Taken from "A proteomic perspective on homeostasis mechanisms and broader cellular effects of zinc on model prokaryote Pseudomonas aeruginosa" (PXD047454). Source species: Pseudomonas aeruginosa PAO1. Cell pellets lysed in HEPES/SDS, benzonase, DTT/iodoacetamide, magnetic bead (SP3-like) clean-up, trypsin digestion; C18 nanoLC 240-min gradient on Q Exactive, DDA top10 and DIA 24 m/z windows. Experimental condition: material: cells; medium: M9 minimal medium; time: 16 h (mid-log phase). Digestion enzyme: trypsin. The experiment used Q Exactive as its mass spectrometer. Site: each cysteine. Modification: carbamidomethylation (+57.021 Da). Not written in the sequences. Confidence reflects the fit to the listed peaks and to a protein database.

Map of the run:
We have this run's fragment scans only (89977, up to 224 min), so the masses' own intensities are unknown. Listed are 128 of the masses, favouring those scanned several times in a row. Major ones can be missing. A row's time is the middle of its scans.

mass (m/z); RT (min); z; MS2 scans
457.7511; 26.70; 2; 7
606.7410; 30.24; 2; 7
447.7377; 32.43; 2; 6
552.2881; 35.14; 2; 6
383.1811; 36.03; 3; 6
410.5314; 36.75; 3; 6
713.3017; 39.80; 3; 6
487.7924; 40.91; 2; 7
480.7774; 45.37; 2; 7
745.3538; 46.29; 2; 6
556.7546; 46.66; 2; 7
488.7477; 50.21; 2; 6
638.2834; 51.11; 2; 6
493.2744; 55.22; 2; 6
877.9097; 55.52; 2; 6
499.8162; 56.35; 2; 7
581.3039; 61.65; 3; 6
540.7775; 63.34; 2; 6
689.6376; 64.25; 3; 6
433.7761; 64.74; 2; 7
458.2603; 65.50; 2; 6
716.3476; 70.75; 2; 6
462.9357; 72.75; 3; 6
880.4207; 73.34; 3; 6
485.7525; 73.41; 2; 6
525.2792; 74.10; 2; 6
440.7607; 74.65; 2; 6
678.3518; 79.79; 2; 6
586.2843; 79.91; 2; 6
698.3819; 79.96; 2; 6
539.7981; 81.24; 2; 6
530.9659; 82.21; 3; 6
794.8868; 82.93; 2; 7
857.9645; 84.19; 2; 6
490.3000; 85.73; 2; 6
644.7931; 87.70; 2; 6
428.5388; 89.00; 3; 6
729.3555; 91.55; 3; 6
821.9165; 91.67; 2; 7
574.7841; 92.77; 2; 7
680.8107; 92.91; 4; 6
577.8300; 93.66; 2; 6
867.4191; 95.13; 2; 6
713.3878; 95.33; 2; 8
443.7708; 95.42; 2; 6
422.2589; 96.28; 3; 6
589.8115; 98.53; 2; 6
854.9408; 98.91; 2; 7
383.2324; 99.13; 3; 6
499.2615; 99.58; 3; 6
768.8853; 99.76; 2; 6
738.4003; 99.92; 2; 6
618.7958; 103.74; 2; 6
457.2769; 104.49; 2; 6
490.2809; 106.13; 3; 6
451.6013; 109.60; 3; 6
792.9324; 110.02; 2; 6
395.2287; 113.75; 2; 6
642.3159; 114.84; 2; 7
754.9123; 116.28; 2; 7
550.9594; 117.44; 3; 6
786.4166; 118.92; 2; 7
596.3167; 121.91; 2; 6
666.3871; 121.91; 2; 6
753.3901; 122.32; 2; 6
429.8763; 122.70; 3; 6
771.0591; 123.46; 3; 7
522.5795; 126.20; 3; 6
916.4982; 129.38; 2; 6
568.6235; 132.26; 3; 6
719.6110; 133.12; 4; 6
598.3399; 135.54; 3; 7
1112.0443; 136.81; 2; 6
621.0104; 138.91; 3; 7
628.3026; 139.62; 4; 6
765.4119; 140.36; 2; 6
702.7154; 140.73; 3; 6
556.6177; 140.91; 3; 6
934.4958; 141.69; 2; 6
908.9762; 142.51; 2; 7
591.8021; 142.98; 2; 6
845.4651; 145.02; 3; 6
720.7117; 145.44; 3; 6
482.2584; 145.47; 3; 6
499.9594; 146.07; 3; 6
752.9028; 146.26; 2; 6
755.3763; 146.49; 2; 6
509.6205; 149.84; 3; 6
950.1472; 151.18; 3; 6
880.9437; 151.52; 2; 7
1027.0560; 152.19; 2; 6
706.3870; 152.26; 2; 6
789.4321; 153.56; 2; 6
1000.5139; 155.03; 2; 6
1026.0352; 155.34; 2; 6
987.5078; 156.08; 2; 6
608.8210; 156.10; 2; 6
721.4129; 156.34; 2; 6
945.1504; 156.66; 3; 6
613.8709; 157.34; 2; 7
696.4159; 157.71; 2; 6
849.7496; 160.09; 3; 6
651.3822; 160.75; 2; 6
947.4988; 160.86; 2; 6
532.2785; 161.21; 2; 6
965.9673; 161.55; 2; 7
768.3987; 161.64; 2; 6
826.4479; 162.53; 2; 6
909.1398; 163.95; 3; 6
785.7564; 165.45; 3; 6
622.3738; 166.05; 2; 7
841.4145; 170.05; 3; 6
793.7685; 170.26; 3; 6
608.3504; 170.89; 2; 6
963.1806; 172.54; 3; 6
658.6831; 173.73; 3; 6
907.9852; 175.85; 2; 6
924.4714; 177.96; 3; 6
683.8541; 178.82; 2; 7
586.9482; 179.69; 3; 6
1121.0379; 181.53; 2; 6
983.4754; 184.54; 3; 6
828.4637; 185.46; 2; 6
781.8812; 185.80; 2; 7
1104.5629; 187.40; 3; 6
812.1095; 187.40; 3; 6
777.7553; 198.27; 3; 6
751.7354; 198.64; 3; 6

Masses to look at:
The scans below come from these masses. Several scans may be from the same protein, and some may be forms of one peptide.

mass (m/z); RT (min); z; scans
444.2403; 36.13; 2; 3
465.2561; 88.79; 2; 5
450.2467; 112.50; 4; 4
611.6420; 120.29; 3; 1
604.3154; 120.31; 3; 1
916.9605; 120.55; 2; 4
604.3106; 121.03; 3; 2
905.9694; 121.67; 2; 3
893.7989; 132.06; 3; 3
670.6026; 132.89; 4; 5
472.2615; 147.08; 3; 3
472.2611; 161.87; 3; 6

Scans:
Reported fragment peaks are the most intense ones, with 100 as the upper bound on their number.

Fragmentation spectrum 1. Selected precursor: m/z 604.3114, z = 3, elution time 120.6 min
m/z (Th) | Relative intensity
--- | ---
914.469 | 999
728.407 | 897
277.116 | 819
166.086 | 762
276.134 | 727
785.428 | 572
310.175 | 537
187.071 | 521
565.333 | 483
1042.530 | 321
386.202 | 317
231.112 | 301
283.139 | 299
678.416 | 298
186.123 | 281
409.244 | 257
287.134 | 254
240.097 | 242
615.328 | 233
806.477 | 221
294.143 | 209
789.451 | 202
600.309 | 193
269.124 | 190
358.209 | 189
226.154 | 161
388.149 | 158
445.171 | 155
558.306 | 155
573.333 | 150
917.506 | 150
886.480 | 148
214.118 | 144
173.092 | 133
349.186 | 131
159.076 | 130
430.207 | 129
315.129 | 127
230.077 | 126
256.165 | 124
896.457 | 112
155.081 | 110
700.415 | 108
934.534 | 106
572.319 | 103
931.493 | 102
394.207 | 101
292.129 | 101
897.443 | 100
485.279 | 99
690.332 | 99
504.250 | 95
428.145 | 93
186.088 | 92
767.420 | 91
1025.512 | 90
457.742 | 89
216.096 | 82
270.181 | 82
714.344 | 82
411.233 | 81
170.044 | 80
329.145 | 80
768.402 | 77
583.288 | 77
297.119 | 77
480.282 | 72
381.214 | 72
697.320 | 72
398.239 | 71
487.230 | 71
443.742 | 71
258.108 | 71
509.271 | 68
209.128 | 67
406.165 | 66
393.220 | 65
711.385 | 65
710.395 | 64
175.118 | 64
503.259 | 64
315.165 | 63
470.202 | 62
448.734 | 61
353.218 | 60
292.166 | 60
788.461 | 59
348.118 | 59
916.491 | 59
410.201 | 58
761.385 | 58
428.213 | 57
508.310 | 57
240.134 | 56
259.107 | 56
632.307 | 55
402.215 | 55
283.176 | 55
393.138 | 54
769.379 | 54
Matched peaks:
155.081  b2-H2O
173.092  b2
256.165  GVV internal
269.124  b3-H2O
270.181  LGV internal
287.134  b3
292.166  y2-H2O
310.175  y2
315.165  TNV internal
329.145  VDN internal
358.209  a4
386.202  b4
393.138  DNY internal
398.239  QLGV internal
409.244  y3
428.213  NVVD internal
508.310  y4
565.333  y5
678.416  y6
697.320  b7-NH3
714.344  b7
789.451  y7-NH3
806.477  y7
917.506  y8-NH3
934.534  y8
Interpretation: ATNVVDNYQQLGVVYK [fairly confident, 90%]
From: Porin B (oprB, Q51485)
Probably co-isolated: KPGQFGLGEQF, 2+, precursor 604.31. Ions: y1 166.086, b2 226.154, b3 283.176, y2 294.143, b4 411.233, b5 558.306, b6 615.328, b7 728.407, b8 785.428, b9 914.469, b10 1042.530

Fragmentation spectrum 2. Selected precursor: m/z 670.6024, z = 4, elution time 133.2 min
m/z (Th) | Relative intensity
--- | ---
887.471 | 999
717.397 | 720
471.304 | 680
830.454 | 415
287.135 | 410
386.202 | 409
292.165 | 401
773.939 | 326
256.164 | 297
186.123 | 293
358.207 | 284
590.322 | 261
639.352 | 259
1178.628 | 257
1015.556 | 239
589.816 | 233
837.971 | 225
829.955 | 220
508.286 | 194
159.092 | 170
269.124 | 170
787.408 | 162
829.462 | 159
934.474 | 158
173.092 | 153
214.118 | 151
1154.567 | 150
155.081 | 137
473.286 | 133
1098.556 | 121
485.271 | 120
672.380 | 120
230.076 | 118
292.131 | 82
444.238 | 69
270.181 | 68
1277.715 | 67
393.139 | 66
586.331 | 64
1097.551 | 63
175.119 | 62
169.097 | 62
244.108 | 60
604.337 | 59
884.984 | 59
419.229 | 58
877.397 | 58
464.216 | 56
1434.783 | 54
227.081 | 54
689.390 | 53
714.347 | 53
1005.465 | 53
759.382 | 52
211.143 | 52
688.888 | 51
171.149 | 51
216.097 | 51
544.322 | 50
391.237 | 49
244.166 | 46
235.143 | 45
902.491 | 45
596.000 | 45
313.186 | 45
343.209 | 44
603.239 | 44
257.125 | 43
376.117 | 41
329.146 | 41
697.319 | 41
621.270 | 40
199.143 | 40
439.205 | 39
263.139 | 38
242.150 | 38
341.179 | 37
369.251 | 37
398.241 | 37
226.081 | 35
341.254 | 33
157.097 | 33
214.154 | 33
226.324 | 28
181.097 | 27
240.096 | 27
Relative to scan 1, the neutral mass is about 868.47 Da heavier. Recurring here: that scan's b2, b3, b4 and b7. Moved by the same mass: scan 1's y2 to 1178.628 (y10 here).
Matched peaks:
155.081  b2-H2O
157.097  GV internal
171.149  VV-CO internal
173.092  b2
186.123  KG internal
199.143  VV internal
214.118  NV internal
214.154  QL-CO internal
216.097  TN internal
230.076  DN internal
235.143  VY-CO internal
242.150  QL internal
244.166  y2
256.164  GVV internal
257.125  QQ internal
263.139  VY internal
269.124  b3-H2O
270.181  LGV internal
287.135  b3
292.131  YQ internal
292.165  YK internal
313.186  NVV internal
329.146  VDN internal
358.207  a4
369.251  LGVV internal
386.202  b4
393.139  DNY internal
398.241  QLGV internal
419.229  GVVY internal
444.238  y8²⁺
471.304  y4
485.271  b5
508.286  y9²⁺
586.331  y5
589.816  y10²⁺
590.322  y10²⁺ 13C
639.352  y11²⁺
688.888  y12²⁺
689.390  y12²⁺ 13C
697.319  b7-NH3
714.347  b7
717.397  y13²⁺
773.939  y14²⁺
829.462  y15-NH3²⁺
830.454  y7
837.971  y15²⁺
877.397  b8
887.471  y8
1005.465  b9
1015.556  y9
1178.628  y10
Interpretation: ATNVVDNYQQLGVVYKGPFDARPK [confident, 99%]
From: Porin B (oprB, Q51485)

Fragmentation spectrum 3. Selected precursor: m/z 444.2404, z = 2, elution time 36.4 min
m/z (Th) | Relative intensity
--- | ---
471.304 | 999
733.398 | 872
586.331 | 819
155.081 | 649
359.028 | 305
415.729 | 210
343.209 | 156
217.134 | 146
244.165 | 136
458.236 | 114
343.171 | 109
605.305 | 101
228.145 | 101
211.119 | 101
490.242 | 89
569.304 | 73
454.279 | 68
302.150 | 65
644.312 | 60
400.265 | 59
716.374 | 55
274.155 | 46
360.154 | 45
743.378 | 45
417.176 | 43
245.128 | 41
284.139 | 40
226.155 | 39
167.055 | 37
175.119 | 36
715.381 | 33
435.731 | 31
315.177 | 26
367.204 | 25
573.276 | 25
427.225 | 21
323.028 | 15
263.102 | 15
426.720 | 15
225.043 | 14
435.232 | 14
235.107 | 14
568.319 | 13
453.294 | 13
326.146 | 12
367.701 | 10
Against scan 2, this peptide measures about 1791.91 Da lighter. The peaks in common include that scan's y2, y4 and y5.
Matched peaks:
155.081  b2
217.134  PF-CO internal
226.155  y2-H2O
228.145  AR internal
235.107  FD-CO internal
244.165  y2
245.128  PF internal
263.102  FD internal
274.155  a3
284.139  b3-H2O
302.150  b3
343.171  DAR internal
360.154  PFD internal
367.204  y6²⁺
400.265  y3
415.729  y7²⁺
417.176  b4
435.232  precursor-H2O²⁺
435.731  precursor-NH3²⁺
453.294  y4-H2O
454.279  y4-NH3
471.304  y4
490.242  FDAR internal
568.319  y5-H2O
569.304  y5-NH3
586.331  y5
644.312  b6
715.381  y6-H2O
716.374  y6-NH3
733.398  y6
Interpretation: GPFDARPK [confident, 99%]
From: Porin B (oprB, Q51485)

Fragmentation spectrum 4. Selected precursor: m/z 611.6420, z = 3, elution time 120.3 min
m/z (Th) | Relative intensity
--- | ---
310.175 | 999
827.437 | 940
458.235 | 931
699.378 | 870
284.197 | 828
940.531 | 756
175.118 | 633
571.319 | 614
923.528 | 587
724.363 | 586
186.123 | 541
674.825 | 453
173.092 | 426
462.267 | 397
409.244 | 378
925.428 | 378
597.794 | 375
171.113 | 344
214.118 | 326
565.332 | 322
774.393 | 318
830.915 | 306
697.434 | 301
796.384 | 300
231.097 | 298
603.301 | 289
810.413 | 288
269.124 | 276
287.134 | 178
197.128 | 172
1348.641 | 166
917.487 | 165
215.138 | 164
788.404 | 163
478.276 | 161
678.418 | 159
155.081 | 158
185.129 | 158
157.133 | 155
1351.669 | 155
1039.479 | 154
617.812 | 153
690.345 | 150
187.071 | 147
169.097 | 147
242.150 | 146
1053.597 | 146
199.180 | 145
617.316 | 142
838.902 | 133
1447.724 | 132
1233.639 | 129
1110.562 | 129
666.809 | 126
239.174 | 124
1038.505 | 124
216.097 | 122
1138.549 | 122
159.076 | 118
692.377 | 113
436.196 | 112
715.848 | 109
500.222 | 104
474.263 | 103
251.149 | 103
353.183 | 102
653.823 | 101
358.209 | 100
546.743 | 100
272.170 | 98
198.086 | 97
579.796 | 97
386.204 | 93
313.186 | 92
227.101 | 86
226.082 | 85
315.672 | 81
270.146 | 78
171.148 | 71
Matched peaks: none
Interpretation: unassigned

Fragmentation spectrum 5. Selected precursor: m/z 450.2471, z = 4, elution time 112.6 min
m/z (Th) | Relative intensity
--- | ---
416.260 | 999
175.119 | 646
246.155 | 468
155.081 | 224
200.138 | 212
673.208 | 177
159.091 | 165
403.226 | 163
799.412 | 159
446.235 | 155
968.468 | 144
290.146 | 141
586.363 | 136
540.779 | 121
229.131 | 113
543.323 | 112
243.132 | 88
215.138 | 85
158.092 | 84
Matched peaks:
155.081  b2
158.092  y1-NH3
175.119  y1
229.131  y2-NH3
246.155  y2
416.260  y4
586.363  y6
Interpretation: GPFDARPKDDIGLGIAR [fairly confident, 90%]
From: Porin B (oprB, Q51485)

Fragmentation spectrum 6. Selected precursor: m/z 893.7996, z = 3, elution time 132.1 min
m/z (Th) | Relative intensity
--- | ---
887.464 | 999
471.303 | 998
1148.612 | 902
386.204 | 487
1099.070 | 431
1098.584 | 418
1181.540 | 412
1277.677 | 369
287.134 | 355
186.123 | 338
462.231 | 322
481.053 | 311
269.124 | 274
The same neutral mass as scan 2, in a different charge state. Recurring here: that scan's b3, b4, y4 and y8.
Matched peaks:
186.123  KG internal
269.124  b3-H2O
287.134  b3
386.204  b4
471.303  y4
887.464  y8
1277.677  y11
Interpretation: ATNVVDNYQQLGVVYKGPFDARPK [tentative, 60%]
From: Porin B (oprB, Q51485), if the peptide is right

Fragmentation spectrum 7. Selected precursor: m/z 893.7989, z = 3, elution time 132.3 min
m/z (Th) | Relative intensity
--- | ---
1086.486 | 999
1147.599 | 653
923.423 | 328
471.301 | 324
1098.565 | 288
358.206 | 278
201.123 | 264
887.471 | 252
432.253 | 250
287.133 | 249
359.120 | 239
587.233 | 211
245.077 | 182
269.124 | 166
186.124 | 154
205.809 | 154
The same neutral mass as scan 2, in a different charge state. Shared peaks include scan 2's b3, y4 and y8.
Matched peaks:
269.124  b3-H2O
287.133  b3
471.301  y4
887.471  y8
1147.599  y20²⁺
Interpretation: ATNVVDNYQQLGVVYKGPFDARPK [tentative, 60%]
From: Porin B (oprB, Q51485), if the peptide is right
Probably co-isolated: DLDENIYFNDDGSIR, 2+, precursor 893.40. Ions: y4 432.253, b5 587.233, y8 923.423, y9 1086.486

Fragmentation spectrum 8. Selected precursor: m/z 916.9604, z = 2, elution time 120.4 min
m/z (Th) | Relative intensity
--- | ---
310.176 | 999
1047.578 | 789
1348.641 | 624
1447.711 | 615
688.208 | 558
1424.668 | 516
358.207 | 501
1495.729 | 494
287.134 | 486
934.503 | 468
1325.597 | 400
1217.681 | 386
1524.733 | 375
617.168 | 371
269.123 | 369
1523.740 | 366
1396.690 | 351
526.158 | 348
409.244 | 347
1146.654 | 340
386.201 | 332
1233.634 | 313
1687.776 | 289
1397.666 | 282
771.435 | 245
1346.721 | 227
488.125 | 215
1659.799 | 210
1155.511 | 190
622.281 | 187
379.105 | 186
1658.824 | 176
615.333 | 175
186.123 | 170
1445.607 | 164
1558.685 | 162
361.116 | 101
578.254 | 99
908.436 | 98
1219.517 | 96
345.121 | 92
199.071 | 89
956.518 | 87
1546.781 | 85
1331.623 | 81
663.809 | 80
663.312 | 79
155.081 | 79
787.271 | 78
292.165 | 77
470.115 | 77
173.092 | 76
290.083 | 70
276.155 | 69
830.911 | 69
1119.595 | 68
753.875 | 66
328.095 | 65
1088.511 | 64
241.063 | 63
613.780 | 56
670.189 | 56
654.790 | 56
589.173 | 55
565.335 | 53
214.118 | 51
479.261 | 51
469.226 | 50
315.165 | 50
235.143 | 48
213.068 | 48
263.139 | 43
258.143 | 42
Matched peaks: none
Interpretation: not identified

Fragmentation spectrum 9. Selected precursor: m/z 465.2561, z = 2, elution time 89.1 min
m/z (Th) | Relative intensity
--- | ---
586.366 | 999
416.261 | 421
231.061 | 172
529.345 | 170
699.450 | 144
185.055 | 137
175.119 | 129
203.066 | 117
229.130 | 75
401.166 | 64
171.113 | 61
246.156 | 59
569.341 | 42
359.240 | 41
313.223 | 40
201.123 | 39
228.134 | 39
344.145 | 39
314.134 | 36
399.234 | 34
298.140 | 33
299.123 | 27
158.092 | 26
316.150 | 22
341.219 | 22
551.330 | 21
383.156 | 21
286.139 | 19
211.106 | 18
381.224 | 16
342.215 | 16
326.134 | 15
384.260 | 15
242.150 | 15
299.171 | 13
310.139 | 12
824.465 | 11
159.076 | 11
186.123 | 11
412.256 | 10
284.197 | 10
Relative to scan 5, this peptide measures about 868.46 Da lighter. The peaks in common include that scan's y1, y2, y4 and y6.
Matched peaks:
158.092  y1-NH3
171.113  IG internal
175.119  y1
203.066  a2
228.134  GLG internal
229.130  y2-NH3
231.061  b2
242.150  GIA internal
246.156  y2
284.197  IGL internal
286.139  DIG internal
316.150  a3
326.134  b3-H2O
341.219  IGLG internal
342.215  y3-NH3
344.145  b3
359.240  y3
383.156  b4-H2O
399.234  y4-NH3
401.166  b4
416.261  y4
529.345  y5
569.341  y6-NH3
586.366  y6
699.450  y7
Interpretation: DDIGLGIAR [confident, 99%]
From: Porin B (oprB, Q51485)

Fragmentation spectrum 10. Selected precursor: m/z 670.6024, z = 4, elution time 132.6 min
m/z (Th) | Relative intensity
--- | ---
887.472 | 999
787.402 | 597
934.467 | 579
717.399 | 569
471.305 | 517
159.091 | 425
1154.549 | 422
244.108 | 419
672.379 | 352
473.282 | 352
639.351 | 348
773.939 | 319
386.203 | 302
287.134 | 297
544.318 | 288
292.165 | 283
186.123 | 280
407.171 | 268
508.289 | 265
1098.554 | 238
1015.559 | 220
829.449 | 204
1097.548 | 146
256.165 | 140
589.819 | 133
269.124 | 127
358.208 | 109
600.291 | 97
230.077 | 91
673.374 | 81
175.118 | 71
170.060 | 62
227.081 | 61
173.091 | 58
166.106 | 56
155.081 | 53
Same precursor as scan 2. The peaks in common include that scan's y4, y8, y9, y9²⁺, y10²⁺, y11²⁺, y13²⁺ and y14²⁺.
Matched peaks:
155.081  b2-H2O
173.091  b2
186.123  KG internal
230.077  DN internal
256.165  GVV internal
269.124  b3-H2O
287.134  b3
292.165  YK internal
358.208  a4
386.203  b4
471.305  y4
508.289  y9²⁺
589.819  y10²⁺
600.291  b6
639.351  y11²⁺
717.399  y13²⁺
773.939  y14²⁺
829.449  y15-NH3²⁺
887.472  y8
1015.559  y9
Interpretation: ATNVVDNYQQLGVVYKGPFDARPK [fairly confident, 90%]
From: Porin B (oprB, Q51485)

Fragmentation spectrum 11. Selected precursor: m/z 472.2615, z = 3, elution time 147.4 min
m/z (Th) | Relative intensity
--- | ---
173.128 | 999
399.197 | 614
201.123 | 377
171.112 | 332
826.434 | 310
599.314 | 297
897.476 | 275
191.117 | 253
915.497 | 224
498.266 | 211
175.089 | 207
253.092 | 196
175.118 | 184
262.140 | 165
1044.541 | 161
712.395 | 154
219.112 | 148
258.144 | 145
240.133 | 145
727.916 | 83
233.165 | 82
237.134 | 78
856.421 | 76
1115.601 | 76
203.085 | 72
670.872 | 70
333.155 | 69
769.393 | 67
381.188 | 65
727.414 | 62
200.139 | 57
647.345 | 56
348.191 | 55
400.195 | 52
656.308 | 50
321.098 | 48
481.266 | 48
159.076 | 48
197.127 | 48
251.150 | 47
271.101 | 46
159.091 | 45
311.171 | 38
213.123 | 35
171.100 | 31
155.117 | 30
Matched peaks:
171.112  b2
173.128  LS-CO internal
191.117  FA-CO internal
201.123  LS internal
219.112  FA internal
237.134  VH internal
240.133  b3-H2O
253.092  HD internal
258.144  b3
262.140  y2
333.155  FAN internal
348.191  y6-NH3²⁺
381.188  y3-H2O
399.197  y3
498.266  y4
599.314  y5
712.395  y6
826.434  y7
897.476  y8
1044.541  y9
Interpretation: GLSLFANLTVHDK [confident, 99%]
From: Porin B (oprB, Q51485)

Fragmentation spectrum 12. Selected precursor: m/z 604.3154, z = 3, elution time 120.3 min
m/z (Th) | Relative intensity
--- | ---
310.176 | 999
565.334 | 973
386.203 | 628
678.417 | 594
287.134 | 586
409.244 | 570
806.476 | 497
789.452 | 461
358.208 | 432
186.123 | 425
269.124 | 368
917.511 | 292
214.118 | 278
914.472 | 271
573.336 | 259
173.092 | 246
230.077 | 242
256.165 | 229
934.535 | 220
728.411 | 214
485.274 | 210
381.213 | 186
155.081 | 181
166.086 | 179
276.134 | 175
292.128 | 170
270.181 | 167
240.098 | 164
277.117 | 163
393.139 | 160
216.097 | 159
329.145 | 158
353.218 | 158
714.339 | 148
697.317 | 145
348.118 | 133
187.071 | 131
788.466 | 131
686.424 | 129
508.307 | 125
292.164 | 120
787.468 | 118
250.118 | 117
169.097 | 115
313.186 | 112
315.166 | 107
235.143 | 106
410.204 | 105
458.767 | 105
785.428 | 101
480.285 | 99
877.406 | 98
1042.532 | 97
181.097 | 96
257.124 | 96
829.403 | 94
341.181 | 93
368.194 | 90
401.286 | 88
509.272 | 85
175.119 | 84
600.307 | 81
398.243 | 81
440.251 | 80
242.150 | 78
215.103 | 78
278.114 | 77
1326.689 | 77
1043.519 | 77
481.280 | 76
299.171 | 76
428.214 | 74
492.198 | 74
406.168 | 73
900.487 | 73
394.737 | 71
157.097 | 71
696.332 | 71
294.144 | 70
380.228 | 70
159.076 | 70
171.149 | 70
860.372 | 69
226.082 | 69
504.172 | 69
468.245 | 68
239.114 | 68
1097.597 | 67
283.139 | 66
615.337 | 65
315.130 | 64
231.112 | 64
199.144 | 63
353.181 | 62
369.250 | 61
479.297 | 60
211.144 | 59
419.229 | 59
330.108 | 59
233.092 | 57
The same precursor as scan 1 and at about the same time. Shared peaks include that scan's b4, b7, y2, y3, y5, y6, y7 and y8.
Matched peaks:
155.081  b2-H2O
157.097  GV internal
171.149  VV-CO internal
173.092  b2
186.123  NV-CO internal
199.144  VV internal
214.118  NV internal
215.103  VD internal
216.097  TN internal
230.077  DN internal
242.150  QL internal
250.118  NY-CO internal
256.165  GVV internal
257.124  QQ internal
269.124  b3-H2O
270.181  LGV internal
278.114  NY internal
287.134  b3
292.128  YQ internal
292.164  y2-H2O
299.171  QLG internal
310.176  y2
313.186  NVV internal
315.166  TNV internal
329.145  VDN internal
358.208  a4
368.194  b4-H2O
369.250  LGVV internal
386.203  b4
393.139  DNY internal
409.244  y3
419.229  GVVY internal
428.214  NVVD internal
468.245  b5-NH3
485.274  b5
565.334  y5
678.417  y6
696.332  b7-H2O
697.317  b7-NH3
714.339  b7
789.452  y7-NH3
806.476  y7
860.372  b8-NH3
877.406  b8
917.511  y8-NH3
934.535  y8
1097.597  y9
Interpretation: ATNVVDNYQQLGVVYK [confident, 99%]
From: Porin B (oprB, Q51485)
Probably co-isolated: KPGQFGLGEQF, 2+, precursor 604.31. Ions: y1 166.086, y2 294.144, b7 728.411, b8 785.428, b9 914.472, b10 1042.532

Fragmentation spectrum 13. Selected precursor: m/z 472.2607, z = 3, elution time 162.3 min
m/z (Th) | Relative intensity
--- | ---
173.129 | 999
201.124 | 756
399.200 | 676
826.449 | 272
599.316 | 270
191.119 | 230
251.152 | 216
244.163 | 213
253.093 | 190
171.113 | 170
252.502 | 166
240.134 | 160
The same precursor as scan 11, but 15 min later. Shared peaks include that scan's b2, y3, y5 and y7.
Matched peaks:
171.113  b2
240.134  b3-H2O
399.200  y3
599.316  y5
826.449  y7
Interpretation: GLSLFANLTVHDK [fairly confident, 90%]
From: Porin B (oprB, Q51485)

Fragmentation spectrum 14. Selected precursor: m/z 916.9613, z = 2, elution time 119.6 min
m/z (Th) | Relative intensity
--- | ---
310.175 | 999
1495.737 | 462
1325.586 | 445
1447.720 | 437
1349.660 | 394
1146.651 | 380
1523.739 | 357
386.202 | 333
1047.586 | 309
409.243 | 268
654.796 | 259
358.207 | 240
Matched peaks:
310.175  y2
358.207  a4
386.202  b4
409.243  y3
1447.720  y12
1495.737  a14
1523.739  b14
Interpretation: ATNVVDNYQQLGVVYK plus a sodium ion in place of a proton (+21.982 Da), site not determined [tentative, 40%]
From: Porin B (oprB, Q51485), if the peptide is right

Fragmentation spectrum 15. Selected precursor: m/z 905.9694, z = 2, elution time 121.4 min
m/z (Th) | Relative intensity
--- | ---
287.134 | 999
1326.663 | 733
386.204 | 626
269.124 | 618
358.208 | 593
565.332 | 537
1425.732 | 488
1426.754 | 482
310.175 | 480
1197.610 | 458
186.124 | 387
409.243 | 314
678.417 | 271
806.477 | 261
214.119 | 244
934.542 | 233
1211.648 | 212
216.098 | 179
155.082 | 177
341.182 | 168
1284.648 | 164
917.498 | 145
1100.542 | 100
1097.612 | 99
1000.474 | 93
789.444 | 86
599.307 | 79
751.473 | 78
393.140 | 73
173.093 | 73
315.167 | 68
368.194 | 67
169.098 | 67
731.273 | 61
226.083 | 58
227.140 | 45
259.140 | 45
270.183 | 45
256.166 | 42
Same neutral mass as scan 12, in a different charge state. The peaks in common include scan 12's b4, y2, y3, y5, y6, y7, y8 and y9.
Matched peaks:
155.082  b2-H2O
173.093  b2
186.124  NV-CO internal
214.119  NV internal
216.098  TN internal
256.166  GVV internal
259.140  a3
269.124  b3-H2O
270.183  LGV internal
287.134  b3
310.175  y2
315.167  TNV internal
358.208  a4
368.194  b4-H2O
386.204  b4
393.140  DNY internal
409.243  y3
565.332  y5
678.417  y6
789.444  y7-NH3
806.477  y7
917.498  y8-NH3
934.542  y8
1097.612  y9
1211.648  y10
1326.663  y11
1425.732  y12
Interpretation: ATNVVDNYQQLGVVYK [confident, 99%]
From: Porin B (oprB, Q51485)

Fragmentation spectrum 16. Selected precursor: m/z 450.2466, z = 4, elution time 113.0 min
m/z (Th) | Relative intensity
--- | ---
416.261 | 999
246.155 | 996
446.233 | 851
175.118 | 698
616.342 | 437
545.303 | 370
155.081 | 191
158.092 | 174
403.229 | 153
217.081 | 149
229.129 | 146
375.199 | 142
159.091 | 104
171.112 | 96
Same precursor as scan 5 and at about the same time. Recurring here: that scan's b2, y1, y2 and y4.
Matched peaks:
155.081  b2
158.092  y1-NH3
171.112  IG internal
175.118  y1
229.129  y2-NH3
246.155  y2
416.261  y4
Interpretation: GPFDARPKDDIGLGIAR [fairly confident, 90%]
From: Porin B (oprB, Q51485)
Probably co-isolated: DEQAFAAAVAEAR, 3+, precursor 450.22. Ions: y3 375.199, y4 446.233, y5 545.303, y6 616.342

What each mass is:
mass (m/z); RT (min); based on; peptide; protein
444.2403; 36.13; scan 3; GPFDARPK; oprB
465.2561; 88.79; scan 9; DDIGLGIAR; oprB
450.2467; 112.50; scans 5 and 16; GPFDARPKDDIGLGIAR; oprB
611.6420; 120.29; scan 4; unknown; -
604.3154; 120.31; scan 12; ATNVVDNYQQLGVVYK; oprB
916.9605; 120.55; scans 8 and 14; ATNVVDNYQQLGVVYK + a sodium ion in place of a proton (+21.982 Da) (site open) (only a guess); oprB, if the peptide is right
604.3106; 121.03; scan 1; ATNVVDNYQQLGVVYK; oprB
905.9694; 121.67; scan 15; ATNVVDNYQQLGVVYK; oprB
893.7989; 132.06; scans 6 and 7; ATNVVDNYQQLGVVYKGPFDARPK (uncertain); oprB, if the peptide is right
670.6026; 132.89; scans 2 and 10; ATNVVDNYQQLGVVYKGPFDARPK; oprB
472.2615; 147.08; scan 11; GLSLFANLTVHDK; oprB
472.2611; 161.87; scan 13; GLSLFANLTVHDK; oprB

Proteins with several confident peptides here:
- Scans 1, 2, 3, 5, 9, 10, 11, 12, 13, 15 and 16: 6 peptides of Porin B (oprB, Q51485). These scans cover residues 327-372 of its 454 residues. Scans 6, 7 and 14 may belong here too.